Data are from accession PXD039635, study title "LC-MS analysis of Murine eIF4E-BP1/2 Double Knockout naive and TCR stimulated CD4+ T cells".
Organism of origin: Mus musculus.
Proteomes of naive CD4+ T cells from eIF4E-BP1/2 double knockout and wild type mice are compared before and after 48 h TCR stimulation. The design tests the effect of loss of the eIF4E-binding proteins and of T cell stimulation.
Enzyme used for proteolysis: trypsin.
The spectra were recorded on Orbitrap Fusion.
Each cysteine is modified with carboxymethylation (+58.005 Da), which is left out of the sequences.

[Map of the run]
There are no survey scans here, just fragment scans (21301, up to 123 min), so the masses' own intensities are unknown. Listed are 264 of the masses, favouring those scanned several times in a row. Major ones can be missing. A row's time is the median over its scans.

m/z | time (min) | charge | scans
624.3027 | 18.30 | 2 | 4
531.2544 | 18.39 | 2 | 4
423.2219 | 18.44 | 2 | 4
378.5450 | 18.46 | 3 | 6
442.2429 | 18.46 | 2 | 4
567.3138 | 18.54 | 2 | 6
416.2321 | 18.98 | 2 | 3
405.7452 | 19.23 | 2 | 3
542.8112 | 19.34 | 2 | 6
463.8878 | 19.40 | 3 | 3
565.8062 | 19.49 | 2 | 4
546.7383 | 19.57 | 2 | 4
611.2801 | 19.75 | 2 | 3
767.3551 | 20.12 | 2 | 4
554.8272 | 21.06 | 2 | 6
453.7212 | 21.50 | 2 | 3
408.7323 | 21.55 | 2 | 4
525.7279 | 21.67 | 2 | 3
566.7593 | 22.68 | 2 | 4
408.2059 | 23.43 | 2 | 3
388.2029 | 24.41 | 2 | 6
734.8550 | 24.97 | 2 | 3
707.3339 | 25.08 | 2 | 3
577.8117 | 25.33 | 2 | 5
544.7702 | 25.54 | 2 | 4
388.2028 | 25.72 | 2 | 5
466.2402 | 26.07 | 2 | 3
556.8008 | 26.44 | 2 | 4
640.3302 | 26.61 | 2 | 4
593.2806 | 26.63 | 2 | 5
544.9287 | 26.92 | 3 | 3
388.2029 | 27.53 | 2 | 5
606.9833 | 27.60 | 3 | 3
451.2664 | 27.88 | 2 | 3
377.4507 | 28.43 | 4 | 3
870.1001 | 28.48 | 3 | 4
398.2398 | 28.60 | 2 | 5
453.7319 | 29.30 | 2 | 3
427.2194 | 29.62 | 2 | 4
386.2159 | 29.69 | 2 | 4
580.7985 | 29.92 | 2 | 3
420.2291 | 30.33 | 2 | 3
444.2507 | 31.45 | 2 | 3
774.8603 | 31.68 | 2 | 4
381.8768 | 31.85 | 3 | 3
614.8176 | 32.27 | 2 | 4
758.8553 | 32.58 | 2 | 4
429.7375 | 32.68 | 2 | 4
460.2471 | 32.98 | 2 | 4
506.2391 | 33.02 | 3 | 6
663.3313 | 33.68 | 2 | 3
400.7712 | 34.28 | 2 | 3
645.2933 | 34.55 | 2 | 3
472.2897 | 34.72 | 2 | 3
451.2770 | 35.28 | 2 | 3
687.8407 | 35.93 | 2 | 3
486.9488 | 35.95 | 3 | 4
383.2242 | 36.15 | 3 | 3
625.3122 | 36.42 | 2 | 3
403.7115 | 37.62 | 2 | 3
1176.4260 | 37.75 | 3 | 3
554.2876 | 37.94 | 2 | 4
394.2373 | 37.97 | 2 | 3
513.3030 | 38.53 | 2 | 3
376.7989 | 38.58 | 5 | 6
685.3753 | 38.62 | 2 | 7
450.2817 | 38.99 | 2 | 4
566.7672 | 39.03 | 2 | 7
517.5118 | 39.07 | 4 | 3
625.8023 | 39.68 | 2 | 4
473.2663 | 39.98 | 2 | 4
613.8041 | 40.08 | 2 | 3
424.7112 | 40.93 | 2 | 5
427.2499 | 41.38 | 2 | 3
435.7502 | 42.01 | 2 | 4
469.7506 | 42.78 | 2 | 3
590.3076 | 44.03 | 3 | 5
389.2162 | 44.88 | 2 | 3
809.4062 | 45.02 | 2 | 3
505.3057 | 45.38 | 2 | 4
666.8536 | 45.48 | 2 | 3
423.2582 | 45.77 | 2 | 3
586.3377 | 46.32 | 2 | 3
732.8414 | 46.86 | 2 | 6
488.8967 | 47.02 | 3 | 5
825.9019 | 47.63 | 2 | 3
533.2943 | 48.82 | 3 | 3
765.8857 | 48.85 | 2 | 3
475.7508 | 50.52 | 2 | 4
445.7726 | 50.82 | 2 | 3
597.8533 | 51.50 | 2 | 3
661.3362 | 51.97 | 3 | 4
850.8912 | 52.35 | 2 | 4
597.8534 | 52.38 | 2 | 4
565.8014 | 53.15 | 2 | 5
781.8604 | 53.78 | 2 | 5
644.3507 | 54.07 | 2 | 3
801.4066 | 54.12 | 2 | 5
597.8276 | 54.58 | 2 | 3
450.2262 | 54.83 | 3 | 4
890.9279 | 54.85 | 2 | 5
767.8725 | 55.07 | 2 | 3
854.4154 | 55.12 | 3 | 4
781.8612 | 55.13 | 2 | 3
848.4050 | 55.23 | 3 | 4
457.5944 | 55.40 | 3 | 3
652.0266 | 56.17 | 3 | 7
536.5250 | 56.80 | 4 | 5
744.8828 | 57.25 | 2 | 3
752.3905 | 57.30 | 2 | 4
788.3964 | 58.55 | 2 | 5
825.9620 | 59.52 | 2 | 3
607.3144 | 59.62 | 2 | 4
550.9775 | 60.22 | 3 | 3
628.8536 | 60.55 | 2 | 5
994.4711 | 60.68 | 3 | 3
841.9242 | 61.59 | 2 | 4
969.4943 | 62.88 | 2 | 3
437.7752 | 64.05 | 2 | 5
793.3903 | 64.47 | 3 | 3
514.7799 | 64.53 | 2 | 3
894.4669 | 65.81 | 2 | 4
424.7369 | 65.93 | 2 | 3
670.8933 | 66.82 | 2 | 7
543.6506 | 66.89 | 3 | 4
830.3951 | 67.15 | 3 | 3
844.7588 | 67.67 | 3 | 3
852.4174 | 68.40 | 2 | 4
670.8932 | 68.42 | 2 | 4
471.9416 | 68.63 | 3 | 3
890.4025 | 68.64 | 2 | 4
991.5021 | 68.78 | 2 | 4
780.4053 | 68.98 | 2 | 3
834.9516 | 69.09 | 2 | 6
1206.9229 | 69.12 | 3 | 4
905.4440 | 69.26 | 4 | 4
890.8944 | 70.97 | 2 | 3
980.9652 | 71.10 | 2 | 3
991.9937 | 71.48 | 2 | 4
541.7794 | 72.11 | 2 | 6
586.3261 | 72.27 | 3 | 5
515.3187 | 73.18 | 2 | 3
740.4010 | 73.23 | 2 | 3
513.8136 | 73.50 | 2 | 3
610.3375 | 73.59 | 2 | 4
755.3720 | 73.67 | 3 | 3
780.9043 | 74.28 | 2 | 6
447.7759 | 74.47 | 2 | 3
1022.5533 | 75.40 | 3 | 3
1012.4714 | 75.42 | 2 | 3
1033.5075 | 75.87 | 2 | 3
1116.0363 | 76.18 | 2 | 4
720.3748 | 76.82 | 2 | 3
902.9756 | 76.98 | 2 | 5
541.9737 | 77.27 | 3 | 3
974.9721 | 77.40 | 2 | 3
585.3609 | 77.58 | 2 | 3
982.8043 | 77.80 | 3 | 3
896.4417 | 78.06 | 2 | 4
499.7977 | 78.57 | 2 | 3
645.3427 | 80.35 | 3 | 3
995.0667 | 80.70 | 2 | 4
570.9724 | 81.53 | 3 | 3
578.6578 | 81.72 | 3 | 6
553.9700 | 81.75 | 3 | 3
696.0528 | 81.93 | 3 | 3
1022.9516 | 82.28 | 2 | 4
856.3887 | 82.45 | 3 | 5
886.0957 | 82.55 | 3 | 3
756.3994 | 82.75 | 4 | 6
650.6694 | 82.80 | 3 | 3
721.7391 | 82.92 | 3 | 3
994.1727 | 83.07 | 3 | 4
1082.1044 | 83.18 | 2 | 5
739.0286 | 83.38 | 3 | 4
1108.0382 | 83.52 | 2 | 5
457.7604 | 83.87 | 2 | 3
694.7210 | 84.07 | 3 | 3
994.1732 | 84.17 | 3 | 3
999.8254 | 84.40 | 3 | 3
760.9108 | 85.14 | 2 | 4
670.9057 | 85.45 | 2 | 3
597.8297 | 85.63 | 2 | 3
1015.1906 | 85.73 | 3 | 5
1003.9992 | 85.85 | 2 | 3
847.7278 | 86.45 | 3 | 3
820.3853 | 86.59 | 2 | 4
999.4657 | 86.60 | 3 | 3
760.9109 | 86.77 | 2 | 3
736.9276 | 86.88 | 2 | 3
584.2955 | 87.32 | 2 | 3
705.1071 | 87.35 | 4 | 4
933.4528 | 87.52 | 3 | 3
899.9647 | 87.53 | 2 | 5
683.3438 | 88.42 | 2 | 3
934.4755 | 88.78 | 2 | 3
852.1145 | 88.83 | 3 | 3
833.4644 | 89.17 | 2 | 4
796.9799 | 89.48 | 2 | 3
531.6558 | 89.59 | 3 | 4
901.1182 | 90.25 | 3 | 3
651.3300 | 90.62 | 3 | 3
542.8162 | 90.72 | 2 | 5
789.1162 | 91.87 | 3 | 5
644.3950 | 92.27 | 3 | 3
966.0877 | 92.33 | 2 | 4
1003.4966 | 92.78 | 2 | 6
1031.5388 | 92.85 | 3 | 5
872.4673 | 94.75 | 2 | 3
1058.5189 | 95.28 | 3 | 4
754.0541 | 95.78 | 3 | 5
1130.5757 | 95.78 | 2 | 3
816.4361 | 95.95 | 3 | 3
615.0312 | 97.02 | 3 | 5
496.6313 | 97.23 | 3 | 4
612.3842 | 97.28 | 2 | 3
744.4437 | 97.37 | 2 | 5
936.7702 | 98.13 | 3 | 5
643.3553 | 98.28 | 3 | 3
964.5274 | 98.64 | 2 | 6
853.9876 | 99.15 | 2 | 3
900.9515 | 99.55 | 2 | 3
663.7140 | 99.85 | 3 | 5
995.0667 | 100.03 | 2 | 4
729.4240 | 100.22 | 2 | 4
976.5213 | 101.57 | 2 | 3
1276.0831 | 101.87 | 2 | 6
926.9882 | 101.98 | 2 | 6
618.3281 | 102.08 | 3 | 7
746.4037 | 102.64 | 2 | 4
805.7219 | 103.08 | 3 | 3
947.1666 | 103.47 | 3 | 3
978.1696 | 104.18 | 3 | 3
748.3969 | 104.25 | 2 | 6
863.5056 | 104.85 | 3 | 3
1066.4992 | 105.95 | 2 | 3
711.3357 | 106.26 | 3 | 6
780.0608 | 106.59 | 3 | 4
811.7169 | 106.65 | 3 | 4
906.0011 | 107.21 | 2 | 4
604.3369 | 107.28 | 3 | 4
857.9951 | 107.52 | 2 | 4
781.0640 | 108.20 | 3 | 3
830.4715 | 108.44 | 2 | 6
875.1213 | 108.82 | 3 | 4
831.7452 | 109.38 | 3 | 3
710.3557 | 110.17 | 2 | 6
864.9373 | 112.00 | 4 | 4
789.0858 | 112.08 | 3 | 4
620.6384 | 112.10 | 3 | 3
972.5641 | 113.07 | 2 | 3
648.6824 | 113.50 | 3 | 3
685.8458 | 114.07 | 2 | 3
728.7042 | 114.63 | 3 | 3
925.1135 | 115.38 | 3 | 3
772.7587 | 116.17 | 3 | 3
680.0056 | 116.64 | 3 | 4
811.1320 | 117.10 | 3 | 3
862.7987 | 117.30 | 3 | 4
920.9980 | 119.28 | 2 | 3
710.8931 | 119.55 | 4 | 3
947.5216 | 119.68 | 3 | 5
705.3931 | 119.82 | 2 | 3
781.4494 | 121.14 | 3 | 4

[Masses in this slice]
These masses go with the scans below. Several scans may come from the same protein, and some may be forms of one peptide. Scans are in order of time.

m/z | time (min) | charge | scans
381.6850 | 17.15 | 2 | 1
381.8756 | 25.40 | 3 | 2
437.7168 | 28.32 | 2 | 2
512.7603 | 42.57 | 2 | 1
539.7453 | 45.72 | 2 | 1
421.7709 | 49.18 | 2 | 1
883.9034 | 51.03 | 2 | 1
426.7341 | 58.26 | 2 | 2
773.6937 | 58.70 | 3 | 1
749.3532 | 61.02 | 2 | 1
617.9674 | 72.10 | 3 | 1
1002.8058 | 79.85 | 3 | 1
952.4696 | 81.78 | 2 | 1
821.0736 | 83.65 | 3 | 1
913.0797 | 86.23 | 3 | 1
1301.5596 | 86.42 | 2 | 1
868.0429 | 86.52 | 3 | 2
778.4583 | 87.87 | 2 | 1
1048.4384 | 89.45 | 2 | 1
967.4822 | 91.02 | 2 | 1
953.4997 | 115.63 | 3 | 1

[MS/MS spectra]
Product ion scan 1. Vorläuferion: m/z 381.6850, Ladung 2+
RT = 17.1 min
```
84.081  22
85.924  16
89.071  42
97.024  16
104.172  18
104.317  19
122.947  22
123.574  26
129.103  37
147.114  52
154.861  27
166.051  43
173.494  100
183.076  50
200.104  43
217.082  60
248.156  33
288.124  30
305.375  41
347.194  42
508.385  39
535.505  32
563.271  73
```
Annotation:
147.11: y(1)+ +K
347.19: y(3)+ +AE
563.27: y(5)+ +SE
200.10: b(2)+ +AQ
129.10: y(1)-H2O+
183.08: b(2)-NH3+
84.08: K-NH3 immonium
Best hit: AQSEAEK
Posterior probability: 80%

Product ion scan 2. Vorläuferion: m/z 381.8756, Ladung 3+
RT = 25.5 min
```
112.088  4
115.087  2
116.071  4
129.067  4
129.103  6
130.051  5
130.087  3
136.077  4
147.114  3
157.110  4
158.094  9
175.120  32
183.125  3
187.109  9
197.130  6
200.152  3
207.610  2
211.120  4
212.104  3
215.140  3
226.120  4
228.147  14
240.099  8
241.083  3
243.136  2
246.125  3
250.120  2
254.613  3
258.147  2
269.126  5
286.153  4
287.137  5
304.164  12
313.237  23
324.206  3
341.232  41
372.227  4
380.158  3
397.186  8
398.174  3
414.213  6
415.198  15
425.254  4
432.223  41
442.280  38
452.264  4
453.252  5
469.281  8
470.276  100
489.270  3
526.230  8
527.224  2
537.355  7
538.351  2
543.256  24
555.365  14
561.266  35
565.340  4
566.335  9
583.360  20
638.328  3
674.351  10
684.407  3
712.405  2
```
Annotation:
175.12: y(1)+ +R
304.16: y(2)+ +E
432.22: y(3)+ +Q
561.27: y(4)+ +E
674.35: y(5)+ +L
228.15: b(2)+ +RA
341.23: b(3)+ +L
470.28: b(4)+ +E
583.36: b(5)+ +L
712.41: b(6)+ +E
157.11: y(1)-H2O+
158.09: y(1)-NH3+
286.15: y(2)-H2O+
287.14: y(2)-NH3+
414.21: y(3)-H2O+
415.20: y(3)-NH3+
207.61: y(3)-H2O++
543.26: y(4)-H2O+
211.12: b(2)-NH3+
324.21: b(3)-NH3+
452.26: b(4)-H2O+
453.25: b(4)-NH3+
566.34: b(5)-NH3+
200.15: a(2)+
313.24: a(3)+
442.28: a(4)+
555.37: a(5)+
684.41: a(6)+
215.14: int. LE-CO
243.14: int. LE
112.09: R-NH3 immonium
Best hit: RALELEQER
Posterior probability: 99%

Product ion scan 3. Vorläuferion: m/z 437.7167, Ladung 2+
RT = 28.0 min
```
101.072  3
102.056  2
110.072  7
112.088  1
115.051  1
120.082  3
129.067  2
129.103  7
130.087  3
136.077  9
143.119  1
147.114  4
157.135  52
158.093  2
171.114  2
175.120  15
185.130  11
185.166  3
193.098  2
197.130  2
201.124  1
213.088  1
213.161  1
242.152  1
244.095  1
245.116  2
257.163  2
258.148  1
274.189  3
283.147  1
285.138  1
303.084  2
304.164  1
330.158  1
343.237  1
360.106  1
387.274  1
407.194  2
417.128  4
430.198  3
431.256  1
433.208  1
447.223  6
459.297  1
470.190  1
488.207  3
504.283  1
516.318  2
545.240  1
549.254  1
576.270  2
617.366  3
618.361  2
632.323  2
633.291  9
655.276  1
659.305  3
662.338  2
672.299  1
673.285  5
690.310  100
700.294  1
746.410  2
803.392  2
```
Annotation:
175.12: y(1)+ +R
304.16: y(2)+ +E
433.21: y(3)+ +E
690.31: y(6)+ +ADA
803.39: y(7)+ +I
185.13: b(2)+ +AI
158.09: y(1)-NH3+
672.30: y(6)-H2O+
673.29: y(6)-NH3+
157.14: a(2)+
102.06: E immonium
112.09: R-NH3 immonium
Best hit: AIADAEER
Posterior probability: 95%

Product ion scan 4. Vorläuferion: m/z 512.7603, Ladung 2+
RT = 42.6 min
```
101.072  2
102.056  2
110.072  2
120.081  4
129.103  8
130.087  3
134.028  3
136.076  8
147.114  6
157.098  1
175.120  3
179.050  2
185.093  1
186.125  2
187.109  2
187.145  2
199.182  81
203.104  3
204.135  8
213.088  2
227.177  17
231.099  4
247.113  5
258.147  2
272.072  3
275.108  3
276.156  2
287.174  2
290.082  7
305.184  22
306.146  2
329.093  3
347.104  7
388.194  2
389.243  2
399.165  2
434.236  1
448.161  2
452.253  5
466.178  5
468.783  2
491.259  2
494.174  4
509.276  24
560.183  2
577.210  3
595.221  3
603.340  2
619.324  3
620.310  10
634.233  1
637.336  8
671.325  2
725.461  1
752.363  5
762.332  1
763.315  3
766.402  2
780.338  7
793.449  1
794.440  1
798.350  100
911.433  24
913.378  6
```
Annotation:
147.11: y(1)+ +K
204.14: y(2)+ +G
305.18: y(3)+ +T
452.25: y(4)+ +F
509.28: y(5)+ +G
637.34: y(6)+ +Q
798.35: y(7)+ +C
911.43: y(8)+ +I
227.18: b(2)+ +II
388.19: b(3)+ +C
129.10: y(1)-H2O+
130.09: y(1)-NH3+
186.13: y(2)-H2O+
187.11: y(2)-NH3+
287.17: y(3)-H2O+
491.26: y(5)-H2O+
619.32: y(6)-H2O+
620.31: y(6)-NH3+
780.34: y(7)-H2O+
199.18: a(2)+
247.11: int. IC-CO
275.11: int. IC
290.08: int. CQ
306.15: int. GFT
347.10: int. CQG
494.17: int. CQGF
101.07: Q immonium
120.08: F immonium
Best hit: IICQGFTGK
Posterior probability: 99%

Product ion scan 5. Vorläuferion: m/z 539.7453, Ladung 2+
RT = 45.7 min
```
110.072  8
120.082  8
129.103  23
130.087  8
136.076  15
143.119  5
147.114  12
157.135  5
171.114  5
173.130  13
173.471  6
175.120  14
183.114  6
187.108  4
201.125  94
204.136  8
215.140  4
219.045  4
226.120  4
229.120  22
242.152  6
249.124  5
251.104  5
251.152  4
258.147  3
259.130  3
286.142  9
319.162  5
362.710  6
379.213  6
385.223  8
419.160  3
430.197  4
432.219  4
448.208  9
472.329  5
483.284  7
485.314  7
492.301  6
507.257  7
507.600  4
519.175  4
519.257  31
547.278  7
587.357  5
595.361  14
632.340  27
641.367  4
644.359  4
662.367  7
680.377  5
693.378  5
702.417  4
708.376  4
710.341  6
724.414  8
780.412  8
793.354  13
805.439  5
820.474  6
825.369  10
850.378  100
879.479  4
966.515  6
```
Annotation:
175.12: y(1)+ +R
432.22: y(3)+ +QE
519.26: y(4)+ +S
632.34: y(5)+ +L
793.35: y(6)+ +C
850.38: y(7)+ +G
229.12: b(2)+ +DL
286.14: b(3)+ +G
201.13: a(2)+
258.15: a(3)+
143.12: int. LG-CO
171.11: int. LG
219.05: int. GC
419.16: int. GCLS
Best hit: DLGCLSQER
Posterior probability: 99%

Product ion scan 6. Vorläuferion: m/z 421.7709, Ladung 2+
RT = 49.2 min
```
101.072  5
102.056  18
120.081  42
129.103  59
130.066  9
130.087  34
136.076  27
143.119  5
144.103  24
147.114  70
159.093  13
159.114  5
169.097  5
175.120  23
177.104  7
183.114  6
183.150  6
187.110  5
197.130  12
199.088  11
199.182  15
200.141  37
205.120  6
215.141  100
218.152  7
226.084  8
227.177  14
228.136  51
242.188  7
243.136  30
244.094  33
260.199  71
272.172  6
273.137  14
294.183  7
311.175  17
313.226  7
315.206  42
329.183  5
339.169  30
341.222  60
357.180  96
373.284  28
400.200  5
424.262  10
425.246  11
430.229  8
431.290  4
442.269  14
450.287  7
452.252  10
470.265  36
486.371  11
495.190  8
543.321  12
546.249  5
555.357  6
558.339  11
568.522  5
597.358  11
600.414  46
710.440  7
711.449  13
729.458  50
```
Annotation:
147.11: y(1)+ +K
260.20: y(2)+ +L
373.28: y(3)+ +I
486.37: y(4)+ +I
600.41: y(5)+ +N
729.46: y(6)+ +E
243.14: b(2)+ +LE
357.18: b(3)+ +N
470.27: b(4)+ +I
129.10: y(1)-H2O+
130.09: y(1)-NH3+
242.19: y(2)-H2O+
711.45: y(6)-H2O+
339.17: b(3)-H2O+
452.25: b(4)-H2O+
215.14: a(2)+
329.18: a(3)+
442.27: a(4)+
199.18: int. II-CO
200.14: int. NI-CO
226.08: int. EN-H2O
227.18: int. II
228.14: int. NI
244.09: int. EN
341.22: int. NII
102.06: E immonium
Best hit: LENIILK
Posterior probability: 90%
Other contenders: LENLIIK (5%)

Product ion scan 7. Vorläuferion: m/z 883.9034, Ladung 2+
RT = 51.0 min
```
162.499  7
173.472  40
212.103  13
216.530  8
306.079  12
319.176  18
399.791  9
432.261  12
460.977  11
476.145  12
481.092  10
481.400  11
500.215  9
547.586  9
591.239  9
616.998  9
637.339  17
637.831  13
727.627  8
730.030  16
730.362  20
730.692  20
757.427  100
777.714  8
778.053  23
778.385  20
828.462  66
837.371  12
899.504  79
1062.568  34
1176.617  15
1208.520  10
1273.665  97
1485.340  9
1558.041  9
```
Annotation:
319.18: y(3)+ +SGR
432.26: y(4)+ +I
757.43: y(7)+ +PEV
828.46: y(8)+ +A
899.50: y(9)+ +A
1062.57: y(10)+ +Y
1176.62: y(11)+ +N
1273.67: y(12)+ +P
637.34: y(12)++
476.15: b(5)-H2O+
212.10: int. PN
306.08: int. SCG
Best hit: TSCGSPNYAAPEVISGR
Posterior probability: 99%

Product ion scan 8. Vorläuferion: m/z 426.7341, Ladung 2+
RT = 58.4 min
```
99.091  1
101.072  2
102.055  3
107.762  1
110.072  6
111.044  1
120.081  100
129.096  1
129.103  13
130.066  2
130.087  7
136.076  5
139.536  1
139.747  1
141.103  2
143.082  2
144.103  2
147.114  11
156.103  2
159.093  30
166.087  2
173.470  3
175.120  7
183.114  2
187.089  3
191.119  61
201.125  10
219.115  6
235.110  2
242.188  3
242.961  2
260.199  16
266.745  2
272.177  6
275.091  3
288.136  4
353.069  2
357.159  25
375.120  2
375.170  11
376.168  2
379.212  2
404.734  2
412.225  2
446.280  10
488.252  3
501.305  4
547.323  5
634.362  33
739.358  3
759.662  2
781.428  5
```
Annotation:
147.11: y(1)+ +K
260.20: y(2)+ +L
446.28: y(3)+ +W
547.32: y(4)+ +T
634.36: y(5)+ +S
781.43: y(6)+ +F
219.12: b(2)+ +AF
129.10: y(1)-H2O+
130.09: y(1)-NH3+
242.19: y(2)-H2O+
288.14: b(3)-H2O+
191.12: a(2)+
235.11: int. FS
357.16: int. STW-H2O
375.17: int. STW
488.25: int. STWL
120.08: F immonium
159.09: W immonium
Best hit: AFSTWLK
Posterior probability: 99%

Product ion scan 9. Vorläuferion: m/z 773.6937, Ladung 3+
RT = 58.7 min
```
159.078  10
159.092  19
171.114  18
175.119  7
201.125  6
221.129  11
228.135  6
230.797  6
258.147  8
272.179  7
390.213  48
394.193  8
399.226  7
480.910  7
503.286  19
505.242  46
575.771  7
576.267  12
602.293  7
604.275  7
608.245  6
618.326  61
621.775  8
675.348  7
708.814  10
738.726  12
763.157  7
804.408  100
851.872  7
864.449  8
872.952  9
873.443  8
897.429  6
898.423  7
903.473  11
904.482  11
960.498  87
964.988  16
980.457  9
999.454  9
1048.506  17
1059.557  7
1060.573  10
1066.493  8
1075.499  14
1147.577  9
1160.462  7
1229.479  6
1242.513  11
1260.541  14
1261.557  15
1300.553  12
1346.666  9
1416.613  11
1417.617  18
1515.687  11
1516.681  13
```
Annotation:
175.12: y(1)+ +R
390.21: y(4)+ +AGS
505.24: y(5)+ +D
618.33: y(6)+ +I
804.41: y(7)+ +W
903.47: y(8)+ +V
960.50: y(9)+ +G
1059.56: y(10)+ +V
171.11: b(2)+ +VA
258.15: b(3)+ +S
1260.54: b(12)+
1416.61: b(14)+ +VG
708.81: b(14)++
1515.69: b(15)+ +V
394.19: y(7)-NH3++
980.46: b(10)-H2O+
1242.51: b(12)-H2O+
159.08: int. AS
201.13: int. TV
159.09: W immonium
904.48: y(8)+ isotope
1417.62: b(14)+ isotope
1516.68: b(15)+ isotope
Best hit: VASEQSSHATCTVGVWIDAGSR
Posterior probability: 90%

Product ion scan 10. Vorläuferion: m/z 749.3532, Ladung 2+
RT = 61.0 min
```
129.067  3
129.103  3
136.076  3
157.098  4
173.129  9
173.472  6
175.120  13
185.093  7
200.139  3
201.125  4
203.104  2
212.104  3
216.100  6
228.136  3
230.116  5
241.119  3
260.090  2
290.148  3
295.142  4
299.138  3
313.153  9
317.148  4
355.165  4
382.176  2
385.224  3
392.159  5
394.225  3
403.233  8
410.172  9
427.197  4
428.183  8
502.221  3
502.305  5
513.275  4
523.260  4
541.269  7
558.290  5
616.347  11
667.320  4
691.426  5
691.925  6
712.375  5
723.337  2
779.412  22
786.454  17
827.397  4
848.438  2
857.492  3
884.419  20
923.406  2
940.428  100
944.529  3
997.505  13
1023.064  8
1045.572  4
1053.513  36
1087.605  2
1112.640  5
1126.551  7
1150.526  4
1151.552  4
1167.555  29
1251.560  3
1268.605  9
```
Annotation:
175.12: y(1)+ +R
290.15: y(2)+ +D
403.23: y(3)+ +L
502.31: y(4)+ +V
616.35: y(5)+ +N
779.41: y(6)+ +Y
940.43: y(7)+ +C
1053.51: y(8)+ +I
1167.56: y(9)+ +N
1268.61: y(10)+ +T
129.07: b(2)+ +GA
230.12: b(3)+ +T
558.29: b(6)+ +TNI
385.22: y(3)-H2O+
923.41: y(7)-NH3+
1150.53: y(9)-NH3+
212.10: b(3)-H2O+
313.15: b(4)-H2O+
427.20: b(5)-H2O+
428.18: b(5)-NH3+
541.27: b(6)-NH3+
185.09: int. TT-H2O
200.14: int. NI-CO
203.10: int. TT
216.10: int. TN
228.14: int. NI
299.14: int. TTN-H2O
317.15: int. TTN
136.08: Y immonium
Best hit: GATTNICYNVLDR
Posterior probability: 99%

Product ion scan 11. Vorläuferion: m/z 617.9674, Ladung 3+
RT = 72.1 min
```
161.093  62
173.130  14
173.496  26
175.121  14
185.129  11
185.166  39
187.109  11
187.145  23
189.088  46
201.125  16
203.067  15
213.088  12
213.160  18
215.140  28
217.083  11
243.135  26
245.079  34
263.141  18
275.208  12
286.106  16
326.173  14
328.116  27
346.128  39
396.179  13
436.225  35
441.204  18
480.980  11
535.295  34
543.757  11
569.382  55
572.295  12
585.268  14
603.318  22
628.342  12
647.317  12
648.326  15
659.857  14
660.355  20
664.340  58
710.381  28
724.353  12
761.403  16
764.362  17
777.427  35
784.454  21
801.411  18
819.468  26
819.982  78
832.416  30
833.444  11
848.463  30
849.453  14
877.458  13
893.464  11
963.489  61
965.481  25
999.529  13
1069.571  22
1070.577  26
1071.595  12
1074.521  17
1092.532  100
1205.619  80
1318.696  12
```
Annotation:
275.21: y(2)+ +KK
436.23: y(3)+ +C
535.30: y(4)+ +V
664.34: y(5)+ +E
777.43: y(6)+ +I
848.46: y(7)+ +A
963.49: y(8)+ +D
1092.53: y(9)+ +E
1205.62: y(10)+ +L
603.32: y(10)++
1318.70: y(11)+ +L
659.86: y(11)++
710.38: y(12)++ +T
832.42: y(14)++ +DE
189.09: b(2)+ +TS
647.32: y(5)-NH3+
1074.52: y(9)-H2O+
286.11: b(3)-H2O+
161.09: a(2)+
185.13: int. AI
187.15: int. TL-CO
203.07: int. SD
215.14: int. TL
217.08: int. DE-CO
243.14: int. LE
245.08: int. DE
328.12: int. DET-H2O
346.13: int. DET
660.36: y(11)++ isotope
Best hit: TSDETLLEDAIEVCKK
Posterior probability: 99%

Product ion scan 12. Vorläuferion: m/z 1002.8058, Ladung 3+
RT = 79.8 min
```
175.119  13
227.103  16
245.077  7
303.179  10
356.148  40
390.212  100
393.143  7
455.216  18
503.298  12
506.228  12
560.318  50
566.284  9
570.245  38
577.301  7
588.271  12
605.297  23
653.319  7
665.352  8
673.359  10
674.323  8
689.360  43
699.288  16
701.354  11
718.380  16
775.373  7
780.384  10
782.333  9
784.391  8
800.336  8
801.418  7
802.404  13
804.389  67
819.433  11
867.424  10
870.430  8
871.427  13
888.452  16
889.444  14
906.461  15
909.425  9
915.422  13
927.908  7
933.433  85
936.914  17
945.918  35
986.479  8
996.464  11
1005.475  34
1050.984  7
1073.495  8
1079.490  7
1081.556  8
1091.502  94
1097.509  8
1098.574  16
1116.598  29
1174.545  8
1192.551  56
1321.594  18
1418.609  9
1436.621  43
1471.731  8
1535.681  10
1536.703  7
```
Annotation:
175.12: y(1)+ +R
303.18: y(2)+ +Q
390.21: y(3)+ +S
503.30: y(4)+ +I
560.32: y(5)+ +G
689.36: y(6)+ +E
804.39: y(7)+ +D
933.43: y(8)+ +E
1091.50: y(10)+ +SA
1192.55: y(11)+ +T
1321.59: y(12)+ +E
1436.62: y(13)+ +D
1535.68: y(14)+ +V
945.92: y(17)++ +PEE
1050.98: y(19)++ +PL
605.30: b(5)+
718.38: b(6)+ +L
819.43: b(7)+ +T
906.46: b(8)+ +S
1116.60: b(10)+ +PL
1471.73: b(13)+ +PEE
915.42: y(8)-H2O+
1073.50: y(10)-H2O+
1174.55: y(11)-H2O+
1418.61: y(13)-H2O+
936.91: y(17)-H2O++
588.27: b(5)-NH3+
701.35: b(6)-NH3+
801.42: b(7)-H2O+
802.40: b(7)-NH3+
888.45: b(8)-H2O+
577.30: a(5)+
227.10: int. PE
245.08: int. DE
356.15: int. PEE
393.14: int. DNY
455.22: int. PEEV
506.23: int. LDNY
566.28: int. PLPEE
570.25: int. PEEVD
665.35: int. PLPEEV
699.29: int. PEEVDE
Best hit: VLDNYLTSPLPEEVDETSAEDEGISQR
Posterior probability: 99%

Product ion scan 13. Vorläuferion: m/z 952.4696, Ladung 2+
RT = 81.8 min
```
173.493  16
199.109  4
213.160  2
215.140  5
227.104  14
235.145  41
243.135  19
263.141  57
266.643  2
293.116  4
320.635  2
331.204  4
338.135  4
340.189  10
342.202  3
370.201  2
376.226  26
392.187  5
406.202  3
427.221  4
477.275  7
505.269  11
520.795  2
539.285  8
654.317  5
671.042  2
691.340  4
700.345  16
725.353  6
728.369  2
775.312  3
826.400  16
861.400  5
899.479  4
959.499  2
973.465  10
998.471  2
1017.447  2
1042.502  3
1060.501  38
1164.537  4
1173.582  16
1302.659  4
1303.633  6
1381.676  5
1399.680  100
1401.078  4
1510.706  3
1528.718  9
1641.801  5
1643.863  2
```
Annotation:
539.29: y(5)+
654.32: y(6)+ +D
725.35: y(7)+ +A
826.40: y(8)+ +T
973.47: y(9)+ +F
1060.50: y(10)+ +S
1173.58: y(11)+ +I
1399.68: y(13)+ +PE
700.35: y(13)++
1528.72: y(14)+ +E
1641.80: y(15)+ +L
263.14: b(2)+ +YV
376.23: b(3)+ +L
505.27: b(4)+ +E
1381.68: y(13)-H2O+
691.34: y(13)-H2O++
1510.71: y(14)-H2O+
235.15: a(2)+
477.28: a(4)+
199.11: int. EP-CO
213.16: int. VL
215.14: int. LE-CO
227.10: int. EP
243.14: int. LE
340.19: int. LEP
342.20: int. VLE
427.22: int. PEIS
Best hit: YVLEPEISFTADSSFAK
Posterior probability: 99%

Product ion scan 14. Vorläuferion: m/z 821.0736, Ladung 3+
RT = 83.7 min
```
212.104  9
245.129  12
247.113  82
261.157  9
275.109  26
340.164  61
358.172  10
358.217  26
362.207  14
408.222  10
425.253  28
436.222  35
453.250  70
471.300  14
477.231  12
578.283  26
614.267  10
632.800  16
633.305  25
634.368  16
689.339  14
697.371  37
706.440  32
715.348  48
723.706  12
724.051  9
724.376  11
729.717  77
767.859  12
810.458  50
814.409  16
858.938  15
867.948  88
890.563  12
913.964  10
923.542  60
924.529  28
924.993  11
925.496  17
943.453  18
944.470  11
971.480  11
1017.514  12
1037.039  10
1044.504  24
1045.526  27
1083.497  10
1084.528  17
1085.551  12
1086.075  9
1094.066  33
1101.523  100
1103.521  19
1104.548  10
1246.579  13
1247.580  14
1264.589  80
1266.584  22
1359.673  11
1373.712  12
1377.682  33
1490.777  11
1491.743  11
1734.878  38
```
Annotation:
261.16: y(2)+ +NK
362.21: y(3)+ +T
477.23: y(4)+ +D
578.28: y(5)+ +T
715.35: y(6)+ +H
358.17: y(6)++
814.41: y(7)+ +V
943.45: y(8)+ +E
1044.50: y(9)+ +T
1101.52: y(10)+ +G
1264.59: y(11)+ +Y
632.80: y(11)++
1377.68: y(12)+ +L
689.34: y(12)++
1490.78: y(13)+ +L
1734.88: y(15)+ +PF
867.95: y(15)++
1045.53: y(19)++
1094.07: y(20)++ +P
729.72: y(20)+++
275.11: b(2)+ +LC
614.27: b(6)+
971.48: b(9)+ +LPF
1083.50: y(10)-H2O+
1246.58: y(11)-H2O+
1247.58: y(11)-NH3+
1359.67: y(12)-H2O+
858.94: y(15)-H2O++
1037.04: y(19)-NH3++
1085.55: y(20)-NH3++
247.11: a(2)+
212.10: int. PGG
245.13: int. PF
340.16: int. PGGQ
358.22: int. LPF
453.25: int. PGGQL
471.30: int. LPFL
634.37: int. PFLLY
633.31: y(11)++ isotope
Best hit: LCPGGQLPFLLYGTEVHTDTNK
Posterior probability: 99%

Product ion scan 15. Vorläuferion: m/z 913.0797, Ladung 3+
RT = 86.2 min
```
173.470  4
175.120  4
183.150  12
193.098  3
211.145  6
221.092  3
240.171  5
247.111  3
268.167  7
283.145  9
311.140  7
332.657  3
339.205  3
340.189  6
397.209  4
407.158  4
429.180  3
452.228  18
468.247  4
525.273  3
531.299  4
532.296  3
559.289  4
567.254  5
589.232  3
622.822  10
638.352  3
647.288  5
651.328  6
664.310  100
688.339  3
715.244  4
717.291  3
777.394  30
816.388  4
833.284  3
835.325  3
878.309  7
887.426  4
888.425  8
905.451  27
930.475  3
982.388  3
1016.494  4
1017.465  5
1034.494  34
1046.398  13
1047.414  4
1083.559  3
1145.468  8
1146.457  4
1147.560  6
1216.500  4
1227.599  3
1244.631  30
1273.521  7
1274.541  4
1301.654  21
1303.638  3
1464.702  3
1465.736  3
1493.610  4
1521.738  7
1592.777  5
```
Annotation:
175.12: y(1)+ +R
452.23: y(3)+ +YN
567.25: y(4)+ +D
664.31: y(5)+ +P
332.66: y(5)++
777.39: y(6)+ +L
905.45: y(7)+ +Q
1034.49: y(8)+ +E
1244.63: y(10)+ +PI
622.82: y(10)++
1301.65: y(11)+ +G
651.33: y(11)++
1521.74: y(13)+ +GY
1592.78: y(14)+ +A
930.48: y(17)++ +PAV
311.14: b(2)+ +YF
589.23: b(4)+ +YD
717.29: b(5)+ +Q
878.31: b(6)+ +C
1046.40: b(8)+ +PA
1145.47: b(9)+ +V
1216.50: b(10)+ +A
1273.52: b(11)+ +G
1493.61: b(13)+ +YG
888.43: y(7)-NH3+
1017.47: y(8)-NH3+
1227.60: y(10)-NH3+
283.15: a(2)+
183.15: int. PI-CO
193.10: int. GY-CO
211.15: int. PI
221.09: int. GY
268.17: int. PAV
339.21: int. QLP
340.19: int. PIE
397.21: int. GPIE
407.16: int. YDQ
429.18: int. CPAV
468.25: int. PIEQ
559.29: int. PAVAGY
Best hit: YFYDQCPAVAGYGPIEQLPDYNR
Posterior probability: 99%

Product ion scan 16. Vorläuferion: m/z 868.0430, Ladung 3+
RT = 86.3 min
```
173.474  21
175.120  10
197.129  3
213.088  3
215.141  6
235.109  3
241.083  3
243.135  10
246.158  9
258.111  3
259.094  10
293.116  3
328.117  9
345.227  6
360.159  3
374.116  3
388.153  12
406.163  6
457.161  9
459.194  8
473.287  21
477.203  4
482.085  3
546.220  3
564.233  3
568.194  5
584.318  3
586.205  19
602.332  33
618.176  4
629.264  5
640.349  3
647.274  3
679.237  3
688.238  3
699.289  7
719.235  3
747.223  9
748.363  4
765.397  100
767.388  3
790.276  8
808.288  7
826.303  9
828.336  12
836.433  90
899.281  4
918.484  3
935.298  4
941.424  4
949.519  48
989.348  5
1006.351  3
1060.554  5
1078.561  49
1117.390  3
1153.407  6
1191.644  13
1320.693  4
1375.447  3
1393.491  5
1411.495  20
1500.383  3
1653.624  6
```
Annotation:
175.12: y(1)+ +R
246.16: y(2)+ +A
345.23: y(3)+ +V
473.29: y(4)+ +Q
602.33: y(5)+ +E
765.40: y(6)+ +Y
836.43: y(7)+ +A
949.52: y(8)+ +L
1078.56: y(9)+ +E
1191.64: y(10)+ +I
1320.69: y(11)+ +E
259.09: b(2)+ +EE
406.16: b(3)+ +F
477.20: b(4)+ +A
564.23: b(5)+ +S
826.30: b(7)+ +TC
1153.41: b(10)+ +PDD
1411.50: b(12)+ +EE
1653.62: b(14)+ +IE
584.32: y(5)-H2O+
748.36: y(6)-NH3+
1060.55: y(9)-H2O+
241.08: b(2)-H2O+
388.15: b(3)-H2O+
459.19: b(4)-H2O+
546.22: b(5)-H2O+
647.27: b(6)-H2O+
808.29: b(7)-H2O+
1393.49: b(12)-H2O+
213.09: int. PD
215.14: int. EI-CO
235.11: int. AY
243.14: int. EI
258.11: int. EQ
293.12: int. YE
328.12: int. PDD
457.16: int. PDDE
586.21: int. PDDEE
699.29: int. PDDEEI
Best hit: EEFASTCPDDEEIELAYEQVAR
Posterior probability: 99%

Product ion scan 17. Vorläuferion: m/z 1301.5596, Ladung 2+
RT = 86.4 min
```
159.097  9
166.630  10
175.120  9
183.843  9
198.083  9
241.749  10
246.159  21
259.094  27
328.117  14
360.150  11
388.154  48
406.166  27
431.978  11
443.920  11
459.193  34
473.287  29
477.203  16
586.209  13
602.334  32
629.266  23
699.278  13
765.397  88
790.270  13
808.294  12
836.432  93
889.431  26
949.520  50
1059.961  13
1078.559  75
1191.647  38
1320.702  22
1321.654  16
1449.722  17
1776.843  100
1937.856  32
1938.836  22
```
Same neutral mass as scan 16, at another charge and at about the same time. Shared peaks include that scan's y(4)+, y(5)+, y(6)+, y(7)+, y(8)+, y(9)+, y(10)+ and y(11)+.
Annotation:
175.12: y(1)+ +R
246.16: y(2)+ +A
473.29: y(4)+ +QV
602.33: y(5)+ +E
765.40: y(6)+ +Y
836.43: y(7)+ +A
949.52: y(8)+ +L
1078.56: y(9)+ +E
1191.65: y(10)+ +I
1320.70: y(11)+ +E
1449.72: y(12)+ +E
1776.84: y(15)+ +PDD
1937.86: y(16)+ +C
259.09: b(2)+ +EE
406.17: b(3)+ +F
477.20: b(4)+ +A
388.15: b(3)-H2O+
459.19: b(4)-H2O+
808.29: b(7)-H2O+
328.12: int. PDD
Best hit: EEFASTCPDDEEIELAYEQVAR
Posterior probability: 99%

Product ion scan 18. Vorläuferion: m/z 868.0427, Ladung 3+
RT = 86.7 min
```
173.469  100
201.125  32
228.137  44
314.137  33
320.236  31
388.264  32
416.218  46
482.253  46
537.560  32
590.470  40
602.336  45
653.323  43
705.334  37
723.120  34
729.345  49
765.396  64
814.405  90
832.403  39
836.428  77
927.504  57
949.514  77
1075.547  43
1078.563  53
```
The same precursor as scan 16 and at about the same time. The peaks in common include scan 16's y(5)+, y(6)+, y(7)+, y(8)+ and y(9)+.
Annotation:
602.34: y(5)+
765.40: y(6)+ +Y
836.43: y(7)+ +A
949.51: y(8)+ +L
1078.56: y(9)+ +E
Best hit: EEFASTCPDDEEIELAYEQVAR
Posterior probability: 60%

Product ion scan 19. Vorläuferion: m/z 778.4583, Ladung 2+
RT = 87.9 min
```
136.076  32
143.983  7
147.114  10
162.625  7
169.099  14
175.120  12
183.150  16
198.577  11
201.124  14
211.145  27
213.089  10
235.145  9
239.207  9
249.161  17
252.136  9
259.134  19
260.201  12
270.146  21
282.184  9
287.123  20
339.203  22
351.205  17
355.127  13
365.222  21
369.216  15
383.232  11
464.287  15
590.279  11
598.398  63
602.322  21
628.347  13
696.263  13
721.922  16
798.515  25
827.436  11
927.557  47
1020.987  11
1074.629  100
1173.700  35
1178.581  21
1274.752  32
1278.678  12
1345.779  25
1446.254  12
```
Annotation:
147.11: y(1)+ +K
260.20: y(2)+ +I
598.40: y(5)+ +PLQ
798.52: y(7)+ +SL
927.56: y(8)+ +E
464.29: y(8)++
1074.63: y(9)+ +F
1173.70: y(10)+ +V
1274.75: y(11)+ +T
1345.78: y(12)+ +A
721.92: y(13)++ +P
211.15: b(2)+ +LP
282.18: b(3)+ +A
383.23: b(4)+ +T
365.22: b(4)-H2O+
827.44: b(8)-H2O+
183.15: a(2)+
169.10: int. PA
201.12: int. TV
252.14: int. PAT-H2O
270.15: int. PAT
339.20: int. PLQ
369.22: int. PATV
Best hit: LPATVFESLPLQIK
Posterior probability: 99%

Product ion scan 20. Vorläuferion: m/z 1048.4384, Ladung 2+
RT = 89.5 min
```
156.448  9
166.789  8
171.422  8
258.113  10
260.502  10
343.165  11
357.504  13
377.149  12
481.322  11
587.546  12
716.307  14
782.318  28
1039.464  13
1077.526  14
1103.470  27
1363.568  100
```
Annotation:
782.32: y(6)+
1363.57: y(11)+
377.15: b(3)+ +DFN
Best hit: DFNLDGAPYGYTPFCDSR
Posterior probability: 60%

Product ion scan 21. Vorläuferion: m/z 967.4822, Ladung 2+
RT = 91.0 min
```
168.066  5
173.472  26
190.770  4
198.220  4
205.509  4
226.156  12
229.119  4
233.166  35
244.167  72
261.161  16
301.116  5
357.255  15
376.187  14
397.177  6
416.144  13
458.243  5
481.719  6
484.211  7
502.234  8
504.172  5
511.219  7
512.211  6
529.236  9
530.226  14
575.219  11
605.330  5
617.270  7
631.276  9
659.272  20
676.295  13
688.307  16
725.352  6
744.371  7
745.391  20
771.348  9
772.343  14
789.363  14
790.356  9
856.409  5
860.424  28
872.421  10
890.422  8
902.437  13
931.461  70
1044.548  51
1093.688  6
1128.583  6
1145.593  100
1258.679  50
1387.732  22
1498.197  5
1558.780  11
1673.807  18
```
Annotation:
244.17: y(2)+ +PK
357.26: y(3)+ +L
745.39: y(6)+ +CNL
860.42: y(7)+ +D
931.46: y(8)+ +A
1044.55: y(9)+ +L
1145.59: y(10)+ +T
1258.68: y(11)+ +L
1387.73: y(12)+ +E
1558.78: y(14)+ +GN
1673.81: y(15)+ +D
261.16: b(2)+ +FL
376.19: b(3)+ +D
676.30: b(6)+ +GNE
890.42: b(8)+ +LT
226.16: y(2)-H2O+
1128.58: y(10)-NH3+
529.24: b(5)-H2O+
530.23: b(5)-NH3+
659.27: b(6)-NH3+
772.34: b(7)-NH3+
872.42: b(8)-H2O+
233.17: a(2)+
229.12: int. LD
301.12: int. GNE
416.14: int. DGNE
502.23: int. CNLL
Best hit: FLDGNELTLADCNLLPK
Posterior probability: 99%

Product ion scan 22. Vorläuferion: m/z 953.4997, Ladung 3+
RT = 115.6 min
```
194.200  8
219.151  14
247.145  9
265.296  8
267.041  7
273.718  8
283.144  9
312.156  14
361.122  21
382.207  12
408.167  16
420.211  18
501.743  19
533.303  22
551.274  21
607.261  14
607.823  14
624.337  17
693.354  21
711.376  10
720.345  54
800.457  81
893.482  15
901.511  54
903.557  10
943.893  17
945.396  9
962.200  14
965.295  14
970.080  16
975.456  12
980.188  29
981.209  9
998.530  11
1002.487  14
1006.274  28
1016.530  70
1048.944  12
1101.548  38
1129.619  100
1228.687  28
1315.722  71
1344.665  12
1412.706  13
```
Annotation:
420.21: y(4)+
533.30: y(5)+ +L
800.46: y(8)+ +PGI
901.51: y(9)+ +T
1016.53: y(10)+ +D
1129.62: y(11)+ +I
1228.69: y(12)+ +V
1315.72: y(13)+ +S
247.15: b(2)+ +FV
408.17: b(3)+ +C
607.26: b(5)+ +AQ
720.35: b(6)+ +L
1002.49: b(9)+ +PNA
1101.55: b(10)+ +V
998.53: y(10)-H2O+
1412.71: b(13)-H2O+
219.15: a(2)+
283.14: int. PNA
361.12: int. CAQ
624.34: int. PNAVLE
Best hit: FVCAQLPNAVLESISVIDTPGILSGEK
Posterior probability: 99%

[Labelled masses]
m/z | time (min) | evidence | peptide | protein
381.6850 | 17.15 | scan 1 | AQSEAEK (uncertain) | Msn (or a close relative), if the peptide is right
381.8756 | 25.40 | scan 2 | RALELEQER | Msn
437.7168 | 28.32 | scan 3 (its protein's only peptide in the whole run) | AIADAEER | Dnah11 (rests on one peptide)
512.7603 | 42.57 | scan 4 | IICQGFTGK | Suclg1
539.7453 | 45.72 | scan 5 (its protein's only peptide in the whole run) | DLGCLSQER | Ccr7 (rests on one peptide)
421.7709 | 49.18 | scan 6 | LENIILK | Uggt1 (or a close relative)
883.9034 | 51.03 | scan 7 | TSCGSPNYAAPEVISGR | Prkaa1 (or a close relative)
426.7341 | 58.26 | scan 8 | AFSTWLK | Msn
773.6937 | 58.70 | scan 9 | VASEQSSHATCTVGVWIDAGSR | Uqcrc1
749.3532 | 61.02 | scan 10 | GATTNICYNVLDR | Acss2
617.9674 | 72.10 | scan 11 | TSDETLLEDAIEVCKK | Uchl3
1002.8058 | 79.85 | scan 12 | VLDNYLTSPLPEEVDETSAEDEGISQR | Clic1
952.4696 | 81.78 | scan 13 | YVLEPEISFTADSSFAK | Uggt1
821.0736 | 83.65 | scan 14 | LCPGGQLPFLLYGTEVHTDTNK | Clic1
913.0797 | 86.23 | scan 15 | YFYDQCPAVAGYGPIEQLPDYNR | Uqcrc1
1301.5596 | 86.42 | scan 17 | EEFASTCPDDEEIELAYEQVAR | Clic1
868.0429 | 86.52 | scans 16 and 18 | EEFASTCPDDEEIELAYEQVAR | Clic1
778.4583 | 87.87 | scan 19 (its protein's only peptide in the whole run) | LPATVFESLPLQIK | Inpp4b (rests on one peptide)
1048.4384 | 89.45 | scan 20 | DFNLDGAPYGYTPFCDSR (uncertain) | Uggt1, if the peptide is right
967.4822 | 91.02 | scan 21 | FLDGNELTLADCNLLPK | Clic1
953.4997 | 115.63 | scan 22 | FVCAQLPNAVLESISVIDTPGILSGEK | Ehd3

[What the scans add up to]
- Scans 2 and 8: 2 peptides of Moesin (Msn, P26041). These scans cover residues 54-60 and 371-379 of its 577 residues. Scan 1 may belong here too.
- Scans 6 and 13: 2 peptides of UDP-glucose:glycoprotein glucosyltransferase 1 (Uggt1, Q6P5E4). These scans cover residues 917-923 and 1039-1055 of its 1551 residues. 1 of the peptides could also come from a close relative. Scan 20 may belong here too.
- Scans 9 and 15: 2 peptides of Cytochrome b-c1 complex subunit 1, mitochondrial (Uqcrc1, Q9CZ13). These scans cover residues 59-80 and 448-470 of its 480 residues.
- Scans 12, 14, 16, 17 and 21: 4 peptides of Chloride intracellular channel protein 1 (Clic1, Q9Z1Q5). These scans cover residues 58-79, 139-165, 167-183 and 217-238 of its 241 residues. Scan 18 may belong here too.